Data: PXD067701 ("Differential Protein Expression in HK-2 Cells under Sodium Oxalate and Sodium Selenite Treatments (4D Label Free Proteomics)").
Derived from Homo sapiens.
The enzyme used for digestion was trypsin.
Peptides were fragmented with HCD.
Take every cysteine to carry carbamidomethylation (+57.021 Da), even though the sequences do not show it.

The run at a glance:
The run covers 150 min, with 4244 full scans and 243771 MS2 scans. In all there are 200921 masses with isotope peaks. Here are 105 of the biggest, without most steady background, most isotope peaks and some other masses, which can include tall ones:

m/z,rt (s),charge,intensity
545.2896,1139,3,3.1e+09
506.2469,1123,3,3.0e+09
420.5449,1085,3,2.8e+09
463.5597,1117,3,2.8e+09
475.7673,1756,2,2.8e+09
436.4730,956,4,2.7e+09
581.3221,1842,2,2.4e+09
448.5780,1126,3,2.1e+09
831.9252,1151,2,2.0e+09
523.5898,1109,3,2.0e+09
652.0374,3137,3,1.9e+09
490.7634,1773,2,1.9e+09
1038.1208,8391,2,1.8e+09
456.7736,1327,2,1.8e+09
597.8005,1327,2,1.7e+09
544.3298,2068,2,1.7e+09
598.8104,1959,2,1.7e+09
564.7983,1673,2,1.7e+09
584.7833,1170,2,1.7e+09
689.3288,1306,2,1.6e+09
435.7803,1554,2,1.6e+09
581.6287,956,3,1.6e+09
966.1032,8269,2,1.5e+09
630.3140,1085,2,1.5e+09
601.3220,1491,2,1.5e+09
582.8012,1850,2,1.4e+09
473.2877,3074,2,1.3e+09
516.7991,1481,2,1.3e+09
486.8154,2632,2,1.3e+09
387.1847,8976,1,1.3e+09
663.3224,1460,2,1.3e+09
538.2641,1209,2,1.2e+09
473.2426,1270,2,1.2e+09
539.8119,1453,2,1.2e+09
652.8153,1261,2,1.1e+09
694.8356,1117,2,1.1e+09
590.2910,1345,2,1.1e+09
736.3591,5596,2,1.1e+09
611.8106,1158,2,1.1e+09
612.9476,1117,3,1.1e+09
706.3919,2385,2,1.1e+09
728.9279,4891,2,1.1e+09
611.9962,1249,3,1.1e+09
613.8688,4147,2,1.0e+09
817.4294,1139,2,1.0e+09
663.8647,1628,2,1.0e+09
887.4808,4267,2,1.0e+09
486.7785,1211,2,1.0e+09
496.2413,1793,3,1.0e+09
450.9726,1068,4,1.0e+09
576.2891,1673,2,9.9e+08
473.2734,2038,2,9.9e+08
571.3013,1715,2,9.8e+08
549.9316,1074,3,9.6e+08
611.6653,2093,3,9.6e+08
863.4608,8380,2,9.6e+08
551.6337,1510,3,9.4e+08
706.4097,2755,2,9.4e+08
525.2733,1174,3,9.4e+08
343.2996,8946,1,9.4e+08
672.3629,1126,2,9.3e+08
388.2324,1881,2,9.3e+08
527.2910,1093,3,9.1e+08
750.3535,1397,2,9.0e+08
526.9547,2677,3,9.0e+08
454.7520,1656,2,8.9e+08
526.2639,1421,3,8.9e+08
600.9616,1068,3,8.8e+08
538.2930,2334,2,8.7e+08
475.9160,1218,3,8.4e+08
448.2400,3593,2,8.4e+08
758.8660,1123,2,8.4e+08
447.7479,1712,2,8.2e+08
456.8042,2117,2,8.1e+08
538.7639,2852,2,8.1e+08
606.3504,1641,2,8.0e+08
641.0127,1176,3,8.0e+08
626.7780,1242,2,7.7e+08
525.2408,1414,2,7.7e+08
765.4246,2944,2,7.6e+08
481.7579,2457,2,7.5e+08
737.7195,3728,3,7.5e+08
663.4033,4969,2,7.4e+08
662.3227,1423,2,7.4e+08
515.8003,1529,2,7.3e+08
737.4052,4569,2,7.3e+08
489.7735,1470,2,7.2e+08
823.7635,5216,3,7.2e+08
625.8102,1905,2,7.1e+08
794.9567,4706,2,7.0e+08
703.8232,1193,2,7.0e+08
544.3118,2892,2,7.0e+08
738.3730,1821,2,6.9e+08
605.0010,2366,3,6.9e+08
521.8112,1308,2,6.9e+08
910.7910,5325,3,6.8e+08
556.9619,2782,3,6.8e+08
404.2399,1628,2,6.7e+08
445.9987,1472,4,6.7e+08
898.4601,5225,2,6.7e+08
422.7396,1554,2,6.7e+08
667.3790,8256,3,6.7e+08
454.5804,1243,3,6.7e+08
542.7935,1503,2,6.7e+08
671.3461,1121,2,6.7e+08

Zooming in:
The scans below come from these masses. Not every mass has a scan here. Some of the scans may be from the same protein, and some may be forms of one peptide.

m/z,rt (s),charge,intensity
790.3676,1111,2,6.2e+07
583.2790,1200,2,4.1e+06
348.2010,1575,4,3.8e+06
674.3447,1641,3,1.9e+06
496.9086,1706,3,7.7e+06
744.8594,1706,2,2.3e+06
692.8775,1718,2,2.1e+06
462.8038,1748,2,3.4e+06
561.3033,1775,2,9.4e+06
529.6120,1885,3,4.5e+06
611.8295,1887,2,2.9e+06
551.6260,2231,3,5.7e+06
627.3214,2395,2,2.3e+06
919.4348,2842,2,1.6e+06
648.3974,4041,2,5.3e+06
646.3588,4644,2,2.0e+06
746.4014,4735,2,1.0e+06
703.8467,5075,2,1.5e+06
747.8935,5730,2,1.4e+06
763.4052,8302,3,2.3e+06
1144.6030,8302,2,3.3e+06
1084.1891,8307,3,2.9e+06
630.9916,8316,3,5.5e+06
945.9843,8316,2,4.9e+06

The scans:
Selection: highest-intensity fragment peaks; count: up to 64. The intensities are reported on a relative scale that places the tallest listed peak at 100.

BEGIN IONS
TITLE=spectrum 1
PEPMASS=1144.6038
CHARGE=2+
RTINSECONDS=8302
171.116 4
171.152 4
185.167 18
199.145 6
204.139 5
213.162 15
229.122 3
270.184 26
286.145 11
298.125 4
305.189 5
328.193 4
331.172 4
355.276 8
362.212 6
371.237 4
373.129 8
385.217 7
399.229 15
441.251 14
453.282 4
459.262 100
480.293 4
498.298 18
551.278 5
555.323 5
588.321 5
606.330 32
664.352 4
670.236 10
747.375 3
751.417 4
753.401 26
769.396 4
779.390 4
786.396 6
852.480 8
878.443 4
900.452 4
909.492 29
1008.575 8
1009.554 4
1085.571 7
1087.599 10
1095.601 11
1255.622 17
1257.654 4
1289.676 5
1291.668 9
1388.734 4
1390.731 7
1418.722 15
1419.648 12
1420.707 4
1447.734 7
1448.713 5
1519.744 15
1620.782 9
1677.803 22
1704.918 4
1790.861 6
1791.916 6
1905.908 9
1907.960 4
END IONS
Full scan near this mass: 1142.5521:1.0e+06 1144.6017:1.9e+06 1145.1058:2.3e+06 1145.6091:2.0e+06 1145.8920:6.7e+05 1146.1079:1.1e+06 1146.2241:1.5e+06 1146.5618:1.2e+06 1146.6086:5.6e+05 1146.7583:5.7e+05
Assignment: VIGIDLGTTYCSVGVFFPGTGK
Assignment confidence: 99%
From: Heat shock 70 kDa protein 13 (HSPA13, P48723)
Interpreted peaks:
y2+: 204.139
y3+: 305.189
y4+: 362.212
y5+: 459.262
y6+: 606.330
y7+: 753.401
y8+: 852.480
y9+: 909.492
y10+: 1008.575
y11+: 1095.601
y12+: 1255.622
y14+: 1519.744
y15+: 1620.782
y16+: 1677.803
y18+: 1905.908
b2+: 213.162
b3+: 270.184
b5+: 498.298
y5-H2O+: 441.251
y6-H2O+: 588.321
b5-H2O+: 480.293
b14-H2O+: 1418.722
a2+: 185.167
int(IG): 171.116
int(ID): 229.122
int(GID): 286.145
int(IGID): 399.229

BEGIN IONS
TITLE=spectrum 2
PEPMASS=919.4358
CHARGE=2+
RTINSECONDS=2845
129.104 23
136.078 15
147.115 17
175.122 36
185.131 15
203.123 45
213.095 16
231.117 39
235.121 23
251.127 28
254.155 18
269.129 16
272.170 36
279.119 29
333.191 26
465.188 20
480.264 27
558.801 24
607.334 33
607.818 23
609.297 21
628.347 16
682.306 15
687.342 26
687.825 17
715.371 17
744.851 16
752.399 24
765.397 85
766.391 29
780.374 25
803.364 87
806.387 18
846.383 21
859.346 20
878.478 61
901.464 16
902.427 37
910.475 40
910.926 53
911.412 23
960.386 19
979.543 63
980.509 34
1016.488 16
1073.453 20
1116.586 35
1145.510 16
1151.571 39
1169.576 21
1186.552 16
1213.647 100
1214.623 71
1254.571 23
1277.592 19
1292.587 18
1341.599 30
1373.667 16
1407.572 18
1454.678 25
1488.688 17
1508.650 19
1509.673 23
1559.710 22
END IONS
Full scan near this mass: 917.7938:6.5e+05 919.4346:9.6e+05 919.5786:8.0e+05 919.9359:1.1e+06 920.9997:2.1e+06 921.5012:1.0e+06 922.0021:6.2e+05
Assignment: FMADCPHTIGVEFGTR
Assignment confidence: 99%
From: Ras-related protein Rab-14 (RAB14, P61106)
Interpreted peaks:
y1+: 175.122
y3+: 333.191
y4+: 480.264
y5+: 609.297
y7+: 765.397
y8+: 878.478
y9+: 979.543
y10+: 1116.586
y10++: 558.801
y11+: 1213.647
y11++: 607.334
y12+: 1373.667
y12++: 687.342
y13+: 1488.688
y13++: 744.851
y14+: 1559.710
y14++: 780.374
b2+: 279.119
b4+: 465.188
b7+: 859.346
b8+: 960.386
b9+: 1073.453
a2+: 251.127
precursor-NH3++: 910.926

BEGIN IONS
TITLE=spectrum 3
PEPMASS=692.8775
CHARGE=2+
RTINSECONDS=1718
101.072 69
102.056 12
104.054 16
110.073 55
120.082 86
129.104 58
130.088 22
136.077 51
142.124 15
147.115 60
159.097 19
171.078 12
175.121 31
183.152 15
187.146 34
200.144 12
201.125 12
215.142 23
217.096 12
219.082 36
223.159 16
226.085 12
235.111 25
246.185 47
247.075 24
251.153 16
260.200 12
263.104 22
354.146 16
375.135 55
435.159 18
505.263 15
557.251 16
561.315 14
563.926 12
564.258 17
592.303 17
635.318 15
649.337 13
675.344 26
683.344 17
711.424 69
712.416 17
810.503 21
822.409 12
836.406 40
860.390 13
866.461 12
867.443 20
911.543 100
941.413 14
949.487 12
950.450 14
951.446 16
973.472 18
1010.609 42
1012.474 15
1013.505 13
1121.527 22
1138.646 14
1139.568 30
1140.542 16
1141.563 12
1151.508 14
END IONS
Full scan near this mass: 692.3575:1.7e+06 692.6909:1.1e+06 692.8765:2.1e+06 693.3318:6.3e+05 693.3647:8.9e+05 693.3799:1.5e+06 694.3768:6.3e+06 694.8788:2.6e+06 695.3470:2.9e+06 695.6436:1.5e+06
Assignment: DMQVTVPRPDVK
Assignment confidence: 99%
From: ATP-dependent zinc metalloprotease YME1L1 (YME1L1, Q96TA2)
Interpreted peaks:
y1+: 147.115
y2+: 246.185
y6+: 711.424
y7+: 810.503
y8+: 911.543
y9+: 1010.609
b2+: 247.075
b3+: 375.135
b10+: 1139.568
y1-H2O+: 129.104
y1-NH3+: 130.088
y10-NH3++: 561.315
b5-H2O+: 557.251
a2+: 219.082
imm(Q): 101.072
imm(M): 104.054

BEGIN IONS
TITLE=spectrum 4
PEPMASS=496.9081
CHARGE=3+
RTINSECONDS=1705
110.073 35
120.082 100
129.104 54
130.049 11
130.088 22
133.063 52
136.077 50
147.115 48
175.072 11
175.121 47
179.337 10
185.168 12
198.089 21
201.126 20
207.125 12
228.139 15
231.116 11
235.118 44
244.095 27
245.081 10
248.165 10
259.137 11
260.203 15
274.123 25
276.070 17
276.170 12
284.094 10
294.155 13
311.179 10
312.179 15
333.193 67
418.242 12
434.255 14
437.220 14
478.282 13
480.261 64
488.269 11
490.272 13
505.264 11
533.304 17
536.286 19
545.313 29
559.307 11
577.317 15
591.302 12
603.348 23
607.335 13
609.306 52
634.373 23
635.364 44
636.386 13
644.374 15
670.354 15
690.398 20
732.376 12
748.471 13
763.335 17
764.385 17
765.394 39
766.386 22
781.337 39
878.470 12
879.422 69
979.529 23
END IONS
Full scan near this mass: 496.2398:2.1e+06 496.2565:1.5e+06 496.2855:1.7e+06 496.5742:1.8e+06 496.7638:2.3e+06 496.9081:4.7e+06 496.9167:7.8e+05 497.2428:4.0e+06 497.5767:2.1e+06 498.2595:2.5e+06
Against scan 2, the neutral mass is about 349.15 Da lighter. Recurring here: that scan's y1+, y3+, y4+, y5+, y7+, y8+, y9+ and y11++.
Assignment: DCPHTIGVEFGTR
Assignment confidence: 99%
From: Ras-related protein Rab-14 (RAB14, P61106)
Interpreted peaks:
y1+: 175.121
y2+: 276.170
y3+: 333.193
y4+: 480.261
y5+: 609.306
y7+: 765.394
y8+: 878.470
y9+: 979.529
y9++: 490.272
y11++: 607.335
b2+: 276.070
b7+: 781.337
y2-NH3+: 259.137
y5-H2O+: 591.302
b7-H2O+: 763.335
imm(H): 110.073
imm(F): 120.082

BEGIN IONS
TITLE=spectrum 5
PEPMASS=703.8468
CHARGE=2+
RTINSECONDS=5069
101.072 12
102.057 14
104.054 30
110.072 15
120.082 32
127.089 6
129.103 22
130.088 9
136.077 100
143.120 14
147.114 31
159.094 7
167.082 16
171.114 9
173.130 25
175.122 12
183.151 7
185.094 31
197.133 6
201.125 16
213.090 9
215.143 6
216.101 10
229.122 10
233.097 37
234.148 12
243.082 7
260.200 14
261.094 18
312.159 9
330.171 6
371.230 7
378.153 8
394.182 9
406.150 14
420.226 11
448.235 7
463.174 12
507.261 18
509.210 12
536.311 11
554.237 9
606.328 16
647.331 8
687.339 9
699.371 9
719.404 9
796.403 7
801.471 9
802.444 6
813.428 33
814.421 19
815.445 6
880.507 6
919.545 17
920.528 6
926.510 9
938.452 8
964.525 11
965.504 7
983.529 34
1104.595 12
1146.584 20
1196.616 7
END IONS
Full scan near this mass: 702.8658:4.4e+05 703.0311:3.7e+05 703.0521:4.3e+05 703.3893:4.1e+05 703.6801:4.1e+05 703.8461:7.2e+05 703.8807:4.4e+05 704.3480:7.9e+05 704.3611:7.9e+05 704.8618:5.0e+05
Assignment: EMYGINYFEIK
Assignment confidence: 99%
From: Ezrin (EZR, P15311)
Interpreted peaks:
y1+: 147.114
y2+: 260.200
y4+: 536.311
y5+: 699.371
y6+: 813.428
y7+: 926.510
y8+: 983.529
y9+: 1146.584
b2+: 261.094
y1-H2O+: 129.103
y1-NH3+: 130.088
y3-H2O+: 371.230
y6-NH3+: 796.403
y8-H2O+: 965.504
b2-H2O+: 243.082
b3-H2O+: 406.150
b4-H2O+: 463.174
a1+: 102.057
a2+: 233.097
int(GI-CO): 143.120
int(GI): 171.114
imm(M): 104.054
imm(F): 120.082
imm(Y): 136.077

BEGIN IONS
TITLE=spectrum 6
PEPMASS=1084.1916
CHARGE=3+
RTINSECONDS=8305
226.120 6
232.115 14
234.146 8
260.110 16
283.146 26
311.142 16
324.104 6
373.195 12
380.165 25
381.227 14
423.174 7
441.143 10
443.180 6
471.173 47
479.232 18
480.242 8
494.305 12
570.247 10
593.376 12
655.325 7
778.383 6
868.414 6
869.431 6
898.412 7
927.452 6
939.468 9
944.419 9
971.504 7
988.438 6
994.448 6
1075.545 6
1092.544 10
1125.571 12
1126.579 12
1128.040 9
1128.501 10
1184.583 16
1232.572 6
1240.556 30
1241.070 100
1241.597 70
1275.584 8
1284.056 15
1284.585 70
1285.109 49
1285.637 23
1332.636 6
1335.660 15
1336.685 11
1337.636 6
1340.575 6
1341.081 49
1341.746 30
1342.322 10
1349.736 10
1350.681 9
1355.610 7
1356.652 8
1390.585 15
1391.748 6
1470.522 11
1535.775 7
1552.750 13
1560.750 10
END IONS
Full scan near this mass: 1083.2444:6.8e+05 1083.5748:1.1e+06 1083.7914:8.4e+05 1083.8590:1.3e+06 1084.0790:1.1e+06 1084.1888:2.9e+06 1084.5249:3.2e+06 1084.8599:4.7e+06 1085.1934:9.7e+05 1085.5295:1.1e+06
Assignment: FYCVLSPEASEDDLN[Deamidated]RLDSVACDVLFSK
Assignment confidence: 70%
Other candidates: FYCVLSPEASEDDLNRLDSVACDVLFSK picked at isotope +1, 5%
A deamidated peptide is hard to tell from a heavier isotope of the unmodified one.
From: E3 ubiquitin-protein ligase UBR4 (UBR4, Q5T4S7), if the peptide is right
Interpreted peaks, assuming the first:
y2+: 234.146
y4+: 494.305
y5+: 593.376
y7+: 868.414
y8+: 939.468
y10+: 1125.571
y15++: 869.431
y20++: 1128.040
y22++: 1241.070
y23++: 1284.585
y25+++: 927.452
b2+: 311.142
b3+: 471.173
b4+: 570.247
y12-H2O+: 1335.660
y22-NH3++: 1232.572
y23-H2O++: 1275.584
y24-NH3++: 1332.636
a2+: 283.146
a3+: 443.180
int(CVL): 373.195
int(YCV): 423.174
y10+ iso1: 1126.579

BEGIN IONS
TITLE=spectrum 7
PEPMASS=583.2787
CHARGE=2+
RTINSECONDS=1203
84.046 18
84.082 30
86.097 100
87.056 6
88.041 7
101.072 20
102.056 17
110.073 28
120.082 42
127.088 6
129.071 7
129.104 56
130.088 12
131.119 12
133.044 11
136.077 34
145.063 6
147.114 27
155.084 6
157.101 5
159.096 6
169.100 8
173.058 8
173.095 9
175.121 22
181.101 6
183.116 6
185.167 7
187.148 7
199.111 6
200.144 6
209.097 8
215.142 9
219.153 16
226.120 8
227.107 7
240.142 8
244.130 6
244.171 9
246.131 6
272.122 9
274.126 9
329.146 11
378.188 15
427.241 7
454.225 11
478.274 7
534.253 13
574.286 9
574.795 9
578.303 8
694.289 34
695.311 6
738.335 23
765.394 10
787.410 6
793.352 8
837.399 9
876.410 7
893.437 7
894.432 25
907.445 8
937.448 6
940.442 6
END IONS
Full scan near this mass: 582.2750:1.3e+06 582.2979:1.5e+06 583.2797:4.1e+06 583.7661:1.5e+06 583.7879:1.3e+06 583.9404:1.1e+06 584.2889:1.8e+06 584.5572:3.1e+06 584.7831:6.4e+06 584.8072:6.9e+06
Assignment: DGVGVCTVCAK
Assignment confidence: 99%
From: E3 ubiquitin-protein ligase UBR4 (UBR4, Q5T4S7)
Interpreted peaks:
y1+: 147.114
y3+: 378.188
y5+: 578.303
y6+: 738.335
y7+: 837.399
y8+: 894.432
b2+: 173.058
b3+: 272.122
b4+: 329.146
y1-H2O+: 129.104
y1-NH3+: 130.088
y2-H2O+: 200.144
y8-H2O+: 876.410
a1+: 88.041
a2+: 145.063
a3+: 244.130
imm(K-NH3): 84.082
imm(C(cam)): 133.044

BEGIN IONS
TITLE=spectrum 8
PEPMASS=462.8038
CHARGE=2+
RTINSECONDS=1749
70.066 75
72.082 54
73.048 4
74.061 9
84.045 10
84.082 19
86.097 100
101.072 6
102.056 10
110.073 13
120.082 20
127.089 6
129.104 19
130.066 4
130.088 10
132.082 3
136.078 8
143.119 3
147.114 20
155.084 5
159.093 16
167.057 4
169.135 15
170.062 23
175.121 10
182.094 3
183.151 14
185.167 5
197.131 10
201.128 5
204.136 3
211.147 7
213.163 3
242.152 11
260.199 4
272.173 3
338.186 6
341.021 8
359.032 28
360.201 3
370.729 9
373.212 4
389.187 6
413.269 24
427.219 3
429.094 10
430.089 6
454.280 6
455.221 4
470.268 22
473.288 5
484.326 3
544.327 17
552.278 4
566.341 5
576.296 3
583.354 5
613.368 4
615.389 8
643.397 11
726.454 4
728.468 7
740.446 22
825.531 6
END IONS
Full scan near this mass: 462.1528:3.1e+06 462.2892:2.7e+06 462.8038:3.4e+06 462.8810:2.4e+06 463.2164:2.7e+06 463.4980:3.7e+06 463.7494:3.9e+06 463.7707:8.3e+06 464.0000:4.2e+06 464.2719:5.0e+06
Assignment: VPIQQVLK
Assignment confidence: 99%
From: Heat shock 70 kDa protein 13 (HSPA13, P48723)
Interpreted peaks:
y1+: 147.114
y2+: 260.199
y5+: 615.389
y6+: 728.468
y7+: 825.531
y7++: 413.269
b2+: 197.131
b5+: 566.341
y1-H2O+: 129.104
y1-NH3+: 130.088
a2+: 169.135
int(PI-CO): 183.151
int(VL-CO): 185.167
int(PI): 211.147
int(VL): 213.163
int(IQ): 242.152
imm(P): 70.066
imm(V): 72.082
imm(Q-NH3): 84.045
imm(K-NH3): 84.082
imm(L/I): 86.097
imm(Q): 101.072

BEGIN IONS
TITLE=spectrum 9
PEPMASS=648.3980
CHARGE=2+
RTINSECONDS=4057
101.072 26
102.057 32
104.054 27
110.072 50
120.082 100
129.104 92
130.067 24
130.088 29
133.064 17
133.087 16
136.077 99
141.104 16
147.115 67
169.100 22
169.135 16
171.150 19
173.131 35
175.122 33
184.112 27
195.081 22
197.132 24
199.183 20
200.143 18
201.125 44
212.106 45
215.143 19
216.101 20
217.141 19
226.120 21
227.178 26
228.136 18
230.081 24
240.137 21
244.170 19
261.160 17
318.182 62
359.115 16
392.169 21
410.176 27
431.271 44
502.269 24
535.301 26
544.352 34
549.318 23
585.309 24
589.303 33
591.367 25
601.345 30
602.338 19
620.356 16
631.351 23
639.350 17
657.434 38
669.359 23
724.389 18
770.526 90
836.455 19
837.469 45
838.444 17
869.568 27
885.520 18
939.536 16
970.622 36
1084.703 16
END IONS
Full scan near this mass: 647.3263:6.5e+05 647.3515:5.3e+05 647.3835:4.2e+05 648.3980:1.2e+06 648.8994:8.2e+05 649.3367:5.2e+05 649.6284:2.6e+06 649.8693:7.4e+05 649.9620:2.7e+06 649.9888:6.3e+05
Assignment: NPNTVIILIGNK
Assignment confidence: 99%
From: Ras-related protein Rab-14 (RAB14, P61106)
Interpreted peaks:
y1+: 147.115
y2+: 261.160
y3+: 318.182
y4+: 431.271
y5+: 544.352
y6+: 657.434
y7+: 770.526
y8+: 869.568
y9+: 970.622
y10+: 1084.703
y11++: 591.367
b2+: 212.106
b6+: 639.350
y1-H2O+: 129.104
y1-NH3+: 130.088
b2-NH3+: 195.081
b4-NH3+: 410.176
a2+: 184.112

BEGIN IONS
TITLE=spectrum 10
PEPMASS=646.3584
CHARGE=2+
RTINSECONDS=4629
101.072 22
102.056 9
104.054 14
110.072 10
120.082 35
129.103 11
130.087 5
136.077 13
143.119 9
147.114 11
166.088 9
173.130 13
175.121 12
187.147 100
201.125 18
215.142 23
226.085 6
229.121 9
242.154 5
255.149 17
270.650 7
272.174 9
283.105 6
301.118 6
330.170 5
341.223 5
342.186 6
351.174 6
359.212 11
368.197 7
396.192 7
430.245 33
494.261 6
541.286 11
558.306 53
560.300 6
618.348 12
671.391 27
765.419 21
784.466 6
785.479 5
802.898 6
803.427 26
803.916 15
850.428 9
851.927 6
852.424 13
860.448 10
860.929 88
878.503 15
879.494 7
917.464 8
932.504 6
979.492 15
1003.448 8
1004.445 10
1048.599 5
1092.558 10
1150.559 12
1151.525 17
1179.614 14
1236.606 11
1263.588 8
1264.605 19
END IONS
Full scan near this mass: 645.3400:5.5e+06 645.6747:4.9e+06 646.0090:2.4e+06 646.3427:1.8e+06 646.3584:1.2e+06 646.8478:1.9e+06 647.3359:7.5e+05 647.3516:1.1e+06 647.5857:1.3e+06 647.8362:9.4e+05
Assignment: ENGLLFLEASAK
Assignment confidence: 95%
From: Ras-related protein Rab-14 (RAB14, P61106)
Interpreted peaks:
y1+: 147.114
y6+: 618.348
y7+: 765.419
y8+: 878.503
b3+: 301.118
y1-H2O+: 129.103
y1-NH3+: 130.087
y2-NH3+: 201.125
b2-H2O+: 226.085
b3-H2O+: 283.105
b4-H2O+: 396.192
a1+: 102.056
imm(F): 120.082

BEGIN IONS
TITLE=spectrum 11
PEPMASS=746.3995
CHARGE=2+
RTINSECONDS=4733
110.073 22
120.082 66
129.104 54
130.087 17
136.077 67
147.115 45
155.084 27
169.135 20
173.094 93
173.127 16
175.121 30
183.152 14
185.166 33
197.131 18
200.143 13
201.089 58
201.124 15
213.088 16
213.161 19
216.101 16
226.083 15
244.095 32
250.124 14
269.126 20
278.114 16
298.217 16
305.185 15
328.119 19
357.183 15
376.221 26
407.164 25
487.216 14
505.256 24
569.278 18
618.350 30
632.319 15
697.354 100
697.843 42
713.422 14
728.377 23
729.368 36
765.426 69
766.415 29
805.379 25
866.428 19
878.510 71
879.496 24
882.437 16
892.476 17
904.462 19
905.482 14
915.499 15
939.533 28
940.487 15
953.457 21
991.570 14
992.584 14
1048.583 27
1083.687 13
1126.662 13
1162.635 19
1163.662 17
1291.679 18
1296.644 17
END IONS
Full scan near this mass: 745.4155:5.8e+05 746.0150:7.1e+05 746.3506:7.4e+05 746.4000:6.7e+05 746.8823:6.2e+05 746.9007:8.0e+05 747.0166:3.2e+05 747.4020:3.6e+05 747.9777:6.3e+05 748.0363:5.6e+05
Compared with scan 10, the neutral mass is about 200.08 Da heavier. Recurring here: scan 10's y1+, y6+, y7+ and y8+.
Assignment: AEENGLLFLEASAK
Assignment confidence: 99%
From: Ras-related protein Rab-14 (RAB14, P61106)
Interpreted peaks:
y1+: 147.115
y3+: 305.185
y4+: 376.221
y5+: 505.256
y6+: 618.350
y7+: 765.426
y8+: 878.510
y9+: 991.570
y10+: 1048.583
y11+: 1162.635
y12+: 1291.679
b2+: 201.089
y1-H2O+: 129.104
y1-NH3+: 130.087
y2-NH3+: 201.124
a2+: 173.094
imm(F): 120.082

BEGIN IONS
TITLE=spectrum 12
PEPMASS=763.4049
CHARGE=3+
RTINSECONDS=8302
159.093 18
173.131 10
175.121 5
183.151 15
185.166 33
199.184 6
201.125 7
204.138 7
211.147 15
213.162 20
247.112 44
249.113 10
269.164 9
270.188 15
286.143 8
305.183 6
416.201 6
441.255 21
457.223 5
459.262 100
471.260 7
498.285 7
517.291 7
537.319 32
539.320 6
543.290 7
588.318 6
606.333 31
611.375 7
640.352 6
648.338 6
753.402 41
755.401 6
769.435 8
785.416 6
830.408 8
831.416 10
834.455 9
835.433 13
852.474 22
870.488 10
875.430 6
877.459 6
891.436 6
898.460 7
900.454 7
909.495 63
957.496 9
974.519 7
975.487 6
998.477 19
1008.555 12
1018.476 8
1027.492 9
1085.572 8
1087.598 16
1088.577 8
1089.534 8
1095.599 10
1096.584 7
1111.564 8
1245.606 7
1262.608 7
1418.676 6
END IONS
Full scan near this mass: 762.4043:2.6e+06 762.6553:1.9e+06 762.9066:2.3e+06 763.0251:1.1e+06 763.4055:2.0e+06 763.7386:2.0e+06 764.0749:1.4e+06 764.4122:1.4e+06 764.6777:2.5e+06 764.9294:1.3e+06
The same neutral mass as scan 1, in a different charge state and at about the same time. Recurring here: scan 1's y3+, y5+, y6+, y7+, y8+, y9+, y10+ and y11+.
Assignment: VIGIDLGTTYCSVGVFFPGTGK
Assignment confidence: 99%
From: Heat shock 70 kDa protein 13 (HSPA13, P48723)
Interpreted peaks:
y2+: 204.138
y3+: 305.183
y5+: 459.262
y6+: 606.333
y7+: 753.402
y8+: 852.474
y9+: 909.495
y10+: 1008.555
y11+: 1095.599
y13+: 1418.676
b2+: 213.162
b3+: 270.188
b5+: 498.285
b6+: 611.375
b8+: 769.435
b9+: 870.488
y5-H2O+: 441.255
y6-H2O+: 588.318
y8-H2O+: 834.455
y8-NH3+: 835.433
y16-H2O++: 830.408
b12-H2O+: 1262.608
a2+: 185.166
int(GID): 286.143

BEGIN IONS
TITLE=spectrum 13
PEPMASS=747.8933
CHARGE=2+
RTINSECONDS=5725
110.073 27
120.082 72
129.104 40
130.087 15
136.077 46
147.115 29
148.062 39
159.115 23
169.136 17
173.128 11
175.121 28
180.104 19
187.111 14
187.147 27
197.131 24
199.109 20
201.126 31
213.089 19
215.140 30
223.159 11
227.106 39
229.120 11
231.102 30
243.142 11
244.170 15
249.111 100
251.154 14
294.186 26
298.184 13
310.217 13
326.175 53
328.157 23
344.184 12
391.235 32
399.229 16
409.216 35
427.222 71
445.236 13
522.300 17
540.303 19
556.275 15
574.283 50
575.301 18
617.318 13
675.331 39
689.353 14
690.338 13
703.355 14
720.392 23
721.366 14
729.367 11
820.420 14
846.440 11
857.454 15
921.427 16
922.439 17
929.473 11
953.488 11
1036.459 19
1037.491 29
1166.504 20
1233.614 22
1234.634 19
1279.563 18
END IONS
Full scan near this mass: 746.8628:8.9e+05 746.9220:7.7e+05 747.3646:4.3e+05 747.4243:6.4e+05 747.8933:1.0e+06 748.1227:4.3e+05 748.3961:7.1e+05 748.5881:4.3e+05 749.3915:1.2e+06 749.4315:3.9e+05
Assignment: ETLTLYVTPEVTE
Assignment confidence: 99%
From: Serine protease HTRA2, mitochondrial (HTRA2, O43464)
Interpreted peaks:
y1+: 148.062
y2+: 249.111
y5+: 574.283
y6+: 675.331
b2+: 231.102
b3+: 344.184
b4+: 445.236
b6+: 721.366
y5-H2O+: 556.275
b2-H2O+: 213.089
b3-H2O+: 326.175
b4-H2O+: 427.222
b5-H2O+: 540.303
int(TPE): 328.157
imm(Y): 136.077

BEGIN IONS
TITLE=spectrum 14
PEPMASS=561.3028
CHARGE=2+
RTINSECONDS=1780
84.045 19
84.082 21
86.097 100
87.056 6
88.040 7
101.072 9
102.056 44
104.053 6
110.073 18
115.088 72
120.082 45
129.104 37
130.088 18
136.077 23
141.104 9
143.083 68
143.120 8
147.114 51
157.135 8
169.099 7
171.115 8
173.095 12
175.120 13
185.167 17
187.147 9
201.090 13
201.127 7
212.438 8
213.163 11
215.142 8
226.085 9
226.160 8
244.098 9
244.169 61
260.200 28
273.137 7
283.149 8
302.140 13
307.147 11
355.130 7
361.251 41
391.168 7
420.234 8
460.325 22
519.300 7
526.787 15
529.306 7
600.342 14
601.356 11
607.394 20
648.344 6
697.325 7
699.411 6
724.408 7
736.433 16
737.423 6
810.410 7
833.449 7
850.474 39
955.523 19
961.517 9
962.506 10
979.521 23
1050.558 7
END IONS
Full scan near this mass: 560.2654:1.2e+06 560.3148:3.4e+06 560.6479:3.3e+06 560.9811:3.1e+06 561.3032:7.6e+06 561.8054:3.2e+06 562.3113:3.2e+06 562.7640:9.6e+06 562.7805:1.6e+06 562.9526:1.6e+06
Assignment: AAENEFVTLK
Assignment confidence: 99%
From: Keratin, type II cytoskeletal 6C (KRT6C, P48668) (or a close relative), a common contaminant
Interpreted peaks:
y1+: 147.114
y2+: 260.200
y3+: 361.251
y5+: 607.394
y6+: 736.433
y7+: 850.474
y8+: 979.521
y9+: 1050.558
b2+: 143.083
y1-H2O+: 129.104
y1-NH3+: 130.088
y7-NH3+: 833.449
y8-H2O+: 961.517
a2+: 115.088
int(AE-CO): 173.095
int(TL-CO): 187.147
int(AE): 201.090
int(VT): 201.127
int(TL): 215.142
int(EN-H2O): 226.085
int(EN): 244.098
int(NEF): 391.168
imm(E-H2O): 84.045
imm(K-NH3): 84.082
imm(L/I): 86.097
imm(N): 87.056
imm(E): 102.056
imm(F): 120.082

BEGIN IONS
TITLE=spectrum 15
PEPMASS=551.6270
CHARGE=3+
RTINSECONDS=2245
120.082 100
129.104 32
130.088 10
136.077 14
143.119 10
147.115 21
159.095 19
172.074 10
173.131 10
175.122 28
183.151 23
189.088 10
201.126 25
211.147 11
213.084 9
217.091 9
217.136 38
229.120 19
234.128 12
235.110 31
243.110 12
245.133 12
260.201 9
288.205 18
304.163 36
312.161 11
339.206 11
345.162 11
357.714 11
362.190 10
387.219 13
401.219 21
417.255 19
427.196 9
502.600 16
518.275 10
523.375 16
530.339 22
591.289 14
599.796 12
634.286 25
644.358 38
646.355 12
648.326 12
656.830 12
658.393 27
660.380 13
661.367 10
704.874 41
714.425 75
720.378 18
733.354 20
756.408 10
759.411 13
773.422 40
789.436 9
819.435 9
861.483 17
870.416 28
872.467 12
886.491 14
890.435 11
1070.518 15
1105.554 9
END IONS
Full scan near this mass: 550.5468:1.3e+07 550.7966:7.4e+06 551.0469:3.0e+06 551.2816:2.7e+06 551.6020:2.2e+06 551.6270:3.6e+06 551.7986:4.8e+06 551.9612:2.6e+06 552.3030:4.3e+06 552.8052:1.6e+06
Assignment: FPPIQSIHVSQDER
Assignment confidence: 99%
From: H(+)/Cl(-) exchange transporter 7 (CLCN7, P51798)
Interpreted peaks:
y1+: 175.122
y2+: 304.163
y5+: 634.286
y6+: 733.354
y7+: 870.416
y9+: 1070.518
y10++: 599.796
y12++: 704.874
y13+++: 502.600
b2+: 245.133
y7-NH3++: 427.196
y10-NH3++: 591.289
a2+: 217.136
int(PIQ): 339.206
imm(F): 120.082

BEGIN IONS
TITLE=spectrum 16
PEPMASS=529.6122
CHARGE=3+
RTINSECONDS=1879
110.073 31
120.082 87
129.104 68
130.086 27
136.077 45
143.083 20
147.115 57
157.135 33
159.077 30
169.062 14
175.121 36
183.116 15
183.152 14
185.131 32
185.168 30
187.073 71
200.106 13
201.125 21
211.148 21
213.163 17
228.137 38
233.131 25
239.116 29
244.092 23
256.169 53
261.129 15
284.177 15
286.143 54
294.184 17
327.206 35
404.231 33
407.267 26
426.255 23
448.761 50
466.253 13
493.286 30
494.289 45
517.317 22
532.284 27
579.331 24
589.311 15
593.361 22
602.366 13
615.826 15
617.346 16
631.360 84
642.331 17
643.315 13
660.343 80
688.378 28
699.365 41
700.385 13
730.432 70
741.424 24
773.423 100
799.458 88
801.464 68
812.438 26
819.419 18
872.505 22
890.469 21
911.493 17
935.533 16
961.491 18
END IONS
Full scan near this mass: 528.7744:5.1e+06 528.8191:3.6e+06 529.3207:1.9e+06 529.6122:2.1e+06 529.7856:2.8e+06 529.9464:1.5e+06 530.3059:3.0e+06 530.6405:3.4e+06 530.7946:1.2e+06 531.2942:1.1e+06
Assignment: INEPTAAAMAYGLHK
Assignment confidence: 99%
From: Heat shock 70 kDa protein 13 (HSPA13, P48723)
Interpreted peaks:
y1+: 147.115
y2+: 284.177
y5+: 617.346
y6+: 688.378
y7+: 819.419
y8+: 890.469
y9+: 961.491
y12++: 615.826
b2+: 228.137
y1-H2O+: 129.104
y1-NH3+: 130.086
imm(H): 110.073
imm(Y): 136.077

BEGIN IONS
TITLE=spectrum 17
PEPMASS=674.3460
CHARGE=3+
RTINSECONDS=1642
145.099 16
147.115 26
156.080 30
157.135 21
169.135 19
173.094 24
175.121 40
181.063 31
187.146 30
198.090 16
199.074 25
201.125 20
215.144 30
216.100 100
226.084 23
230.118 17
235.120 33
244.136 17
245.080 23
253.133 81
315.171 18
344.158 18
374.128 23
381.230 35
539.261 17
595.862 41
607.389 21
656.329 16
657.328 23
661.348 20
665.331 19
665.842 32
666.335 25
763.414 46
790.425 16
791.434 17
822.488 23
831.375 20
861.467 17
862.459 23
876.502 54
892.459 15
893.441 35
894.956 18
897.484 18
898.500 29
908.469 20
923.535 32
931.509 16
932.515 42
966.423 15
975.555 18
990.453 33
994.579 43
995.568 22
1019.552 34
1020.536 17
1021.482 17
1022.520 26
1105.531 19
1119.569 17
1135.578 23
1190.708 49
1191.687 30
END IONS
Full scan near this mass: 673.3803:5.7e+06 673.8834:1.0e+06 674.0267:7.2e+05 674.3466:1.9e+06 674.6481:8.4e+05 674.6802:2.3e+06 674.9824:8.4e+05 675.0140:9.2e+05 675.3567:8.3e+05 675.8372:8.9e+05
Assignment: SQQNDEEPVATSQLLKPH
Assignment confidence: 99%
From: E3 ubiquitin-protein ligase UBR4 (UBR4, Q5T4S7)
Interpreted peaks:
y1+: 156.080
y2+: 253.133
y3+: 381.230
y5+: 607.389
y7+: 822.488
y8+: 923.535
y9+: 994.579
y11+: 1190.708
y11++: 595.862
b2+: 216.100
b3+: 344.158
y2-H2O+: 235.120
y16-NH3++: 894.956
b2-H2O+: 198.090
b2-NH3+: 199.074

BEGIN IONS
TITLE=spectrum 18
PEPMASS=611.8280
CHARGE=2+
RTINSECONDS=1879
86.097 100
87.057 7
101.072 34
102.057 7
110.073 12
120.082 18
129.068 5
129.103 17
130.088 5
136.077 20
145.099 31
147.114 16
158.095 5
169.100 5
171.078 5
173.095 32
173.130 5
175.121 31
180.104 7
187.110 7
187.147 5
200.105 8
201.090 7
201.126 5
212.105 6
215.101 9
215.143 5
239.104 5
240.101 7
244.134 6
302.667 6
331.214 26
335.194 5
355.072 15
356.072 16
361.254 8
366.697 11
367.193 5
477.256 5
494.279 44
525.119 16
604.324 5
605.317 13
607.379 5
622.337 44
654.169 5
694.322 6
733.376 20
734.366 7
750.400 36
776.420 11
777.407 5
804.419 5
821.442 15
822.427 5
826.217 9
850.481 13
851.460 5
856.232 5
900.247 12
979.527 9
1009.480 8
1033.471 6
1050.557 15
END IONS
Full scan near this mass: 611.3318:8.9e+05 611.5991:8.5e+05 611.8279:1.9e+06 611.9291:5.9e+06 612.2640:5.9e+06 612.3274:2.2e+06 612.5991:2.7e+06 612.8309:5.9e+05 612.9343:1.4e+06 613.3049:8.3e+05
Against scan 14, this peptide measures about 101.05 Da heavier. Shared peaks include that scan's y1+, y3+, y7+, y8+ and y9+. Moved by the same mass: scan 14's b2+ to 244.134 (b3+ here).
Assignment: TAAENEFVTLK
Assignment confidence: 99%
From: Keratin, type II cytoskeletal 6C (KRT6C, P48668) (or a close relative), a common contaminant
Interpreted peaks:
y1+: 147.114
y3+: 361.254
y7+: 850.481
y8+: 979.527
y9+: 1050.557
b2+: 173.095
b3+: 244.134
y1-H2O+: 129.103
y1-NH3+: 130.088
a2+: 145.099
imm(L/I): 86.097
imm(N): 87.057
imm(E): 102.057
imm(F): 120.082

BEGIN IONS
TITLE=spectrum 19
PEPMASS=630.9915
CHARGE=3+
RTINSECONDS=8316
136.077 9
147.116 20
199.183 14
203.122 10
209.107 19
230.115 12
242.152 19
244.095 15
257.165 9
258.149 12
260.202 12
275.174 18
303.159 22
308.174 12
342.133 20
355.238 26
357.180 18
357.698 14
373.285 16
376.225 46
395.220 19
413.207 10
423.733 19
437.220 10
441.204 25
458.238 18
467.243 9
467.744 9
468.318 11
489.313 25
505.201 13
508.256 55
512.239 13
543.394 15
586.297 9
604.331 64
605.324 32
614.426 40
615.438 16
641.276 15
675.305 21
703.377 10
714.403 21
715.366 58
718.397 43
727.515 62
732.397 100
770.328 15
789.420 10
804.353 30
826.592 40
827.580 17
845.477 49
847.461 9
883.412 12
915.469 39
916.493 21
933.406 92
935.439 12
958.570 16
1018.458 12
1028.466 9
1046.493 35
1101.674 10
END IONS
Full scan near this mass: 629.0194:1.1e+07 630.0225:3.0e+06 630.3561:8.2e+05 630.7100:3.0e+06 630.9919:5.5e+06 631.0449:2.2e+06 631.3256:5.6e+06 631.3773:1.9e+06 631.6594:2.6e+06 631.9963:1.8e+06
Assignment: YPEDVAEELIQDITQK
Assignment confidence: 99%
From: Ezrin (EZR, P15311)
Interpreted peaks:
y1+: 147.116
y2+: 275.174
y3+: 376.225
y4+: 489.313
y5+: 604.331
y6+: 732.397
y7+: 845.477
y8+: 958.570
b4+: 505.201
b6+: 675.305
b7+: 804.353
b8+: 933.406
b9+: 1046.493
y2-H2O+: 257.165
y2-NH3+: 258.149
y6-NH3+: 715.366
y6-H2O++: 357.698
b9-H2O+: 1028.466
int(PED): 342.133
int(LIQ): 355.238
int(IQD): 357.180
int(PEDV): 441.204
int(PEDVA): 512.239
imm(Y): 136.077

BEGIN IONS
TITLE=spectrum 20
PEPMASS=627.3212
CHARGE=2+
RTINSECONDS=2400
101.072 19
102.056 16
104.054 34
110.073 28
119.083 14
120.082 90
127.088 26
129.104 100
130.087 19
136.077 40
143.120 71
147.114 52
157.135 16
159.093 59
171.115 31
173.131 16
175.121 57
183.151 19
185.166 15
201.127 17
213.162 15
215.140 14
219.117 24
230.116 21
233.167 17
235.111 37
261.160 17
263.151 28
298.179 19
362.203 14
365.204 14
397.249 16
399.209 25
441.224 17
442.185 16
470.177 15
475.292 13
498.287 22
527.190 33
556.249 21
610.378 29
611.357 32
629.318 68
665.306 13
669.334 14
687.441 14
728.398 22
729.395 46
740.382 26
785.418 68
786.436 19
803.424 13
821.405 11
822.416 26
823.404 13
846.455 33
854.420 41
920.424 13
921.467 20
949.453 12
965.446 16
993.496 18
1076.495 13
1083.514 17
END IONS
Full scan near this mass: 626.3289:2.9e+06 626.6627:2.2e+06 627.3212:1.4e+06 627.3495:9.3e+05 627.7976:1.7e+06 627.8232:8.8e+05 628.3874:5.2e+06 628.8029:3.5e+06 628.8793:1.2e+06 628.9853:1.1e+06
Assignment: GITQNALDYMK
Assignment confidence: 99%
From: E3 ubiquitin-protein ligase UBR4 (UBR4, Q5T4S7)
Interpreted peaks:
y1+: 147.114
y3+: 441.224
y4+: 556.249
y5+: 669.334
y6+: 740.382
y7+: 854.420
y9+: 1083.514
b2+: 171.115
y1-H2O+: 129.104
y1-NH3+: 130.087
y8-NH3+: 965.446
a2+: 143.120
imm(Q): 101.072
imm(M): 104.054
imm(Y): 136.077

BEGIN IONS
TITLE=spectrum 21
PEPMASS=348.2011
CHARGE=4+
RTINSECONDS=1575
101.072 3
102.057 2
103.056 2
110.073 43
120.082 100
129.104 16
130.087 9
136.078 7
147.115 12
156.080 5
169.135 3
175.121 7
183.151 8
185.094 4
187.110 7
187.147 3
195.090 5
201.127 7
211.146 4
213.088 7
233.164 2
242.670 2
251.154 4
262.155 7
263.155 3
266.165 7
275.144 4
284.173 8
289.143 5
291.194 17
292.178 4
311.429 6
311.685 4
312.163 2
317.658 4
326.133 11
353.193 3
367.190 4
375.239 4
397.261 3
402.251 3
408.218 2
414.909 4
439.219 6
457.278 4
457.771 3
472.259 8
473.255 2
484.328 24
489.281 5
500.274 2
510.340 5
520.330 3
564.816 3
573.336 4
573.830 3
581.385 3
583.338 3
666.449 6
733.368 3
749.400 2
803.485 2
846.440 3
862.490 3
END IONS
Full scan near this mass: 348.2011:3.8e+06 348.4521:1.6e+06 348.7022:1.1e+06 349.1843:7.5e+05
Assignment: FPDVQHGVLIHK
Assignment confidence: 99%
From: Serine protease HTRA2, mitochondrial (HTRA2, O43464)
Interpreted peaks:
y1+: 147.115
y2+: 284.173
y3+: 397.261
y4+: 510.340
y6+: 666.449
y7+: 803.485
y7++: 402.251
y10++: 573.336
y11+++: 414.909
y1-H2O+: 129.104
y1-NH3+: 130.087
y2-H2O+: 266.165
y8-NH3++: 457.771
y10-NH3++: 564.816
int(PD-CO): 185.094
int(HG): 195.090
int(PD): 213.088
int(IH): 251.154
imm(Q): 101.072
imm(H): 110.073
imm(F): 120.082

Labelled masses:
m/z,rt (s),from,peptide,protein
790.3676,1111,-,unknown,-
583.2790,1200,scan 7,DGVGVCTVCAK,UBR4
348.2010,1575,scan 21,FPDVQHGVLIHK,HTRA2
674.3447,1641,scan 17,SQQNDEEPVATSQLLKPH,UBR4
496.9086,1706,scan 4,DCPHTIGVEFGTR,RAB14
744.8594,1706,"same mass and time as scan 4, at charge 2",DCPHTIGVEFGTR,RAB14
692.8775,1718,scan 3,DMQVTVPRPDVK,YME1L1
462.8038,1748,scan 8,VPIQQVLK,HSPA13
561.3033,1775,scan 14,AAENEFVTLK,"KRT6C (or a close relative), a contaminant"
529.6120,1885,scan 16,INEPTAAAMAYGLHK,HSPA13
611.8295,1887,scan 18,TAAENEFVTLK,"KRT6C (or a close relative), a contaminant"
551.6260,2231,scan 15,FPPIQSIHVSQDER,CLCN7
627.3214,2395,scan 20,GITQNALDYMK,UBR4
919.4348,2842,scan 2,FMADCPHTIGVEFGTR,RAB14
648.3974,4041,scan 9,NPNTVIILIGNK,RAB14
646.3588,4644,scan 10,ENGLLFLEASAK,RAB14
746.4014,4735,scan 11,AEENGLLFLEASAK,RAB14
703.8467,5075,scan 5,EMYGINYFEIK,EZR
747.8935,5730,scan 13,ETLTLYVTPEVTE,HTRA2
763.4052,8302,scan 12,VIGIDLGTTYCSVGVFFPGTGK,HSPA13
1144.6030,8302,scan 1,VIGIDLGTTYCSVGVFFPGTGK,HSPA13
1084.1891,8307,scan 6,FYCVLSPEASEDDLN[Deamidated]RLDSVACDVLFSK (uncertain),"UBR4, if the peptide is right"
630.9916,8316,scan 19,YPEDVAEELIQDITQK,EZR
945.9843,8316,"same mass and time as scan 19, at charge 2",YPEDVAEELIQDITQK,EZR

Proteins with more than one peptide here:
- Scans 1, 8, 12 and 16: 3 peptides of Heat shock 70 kDa protein 13 (HSPA13, P48723). These scans cover residues 33-54, 201-215 and 383-390 of its 471 residues.
- Scans 2, 4, 9, 10 and 11: 5 peptides of Ras-related protein Rab-14 (RAB14, P61106). These scans cover residues 36-51, 114-125 and 143-156 of its 215 residues.
- Scans 5 and 19: 2 peptides of Ezrin (EZR, P15311). These scans cover residues 85-100 and 199-209 of its 586 residues.
- Scans 7, 17 and 20: 3 peptides of E3 ubiquitin-protein ligase UBR4 (UBR4, Q5T4S7). These scans cover residues 1686-1696, 3111-3128 and 4686-4696 of its 5183 residues. Scan 6 may belong here too.
- Scans 13 and 21: 2 peptides of Serine protease HTRA2, mitochondrial (HTRA2, O43464). These scans cover residues 384-395 and 446-458 of its 458 residues.
- Scans 14 and 18: 2 peptides of Keratin, type II cytoskeletal 6C (KRT6C, P48668), a common contaminant. These scans cover residues 261-271 of its 564 residues. Each could also come from a close relative.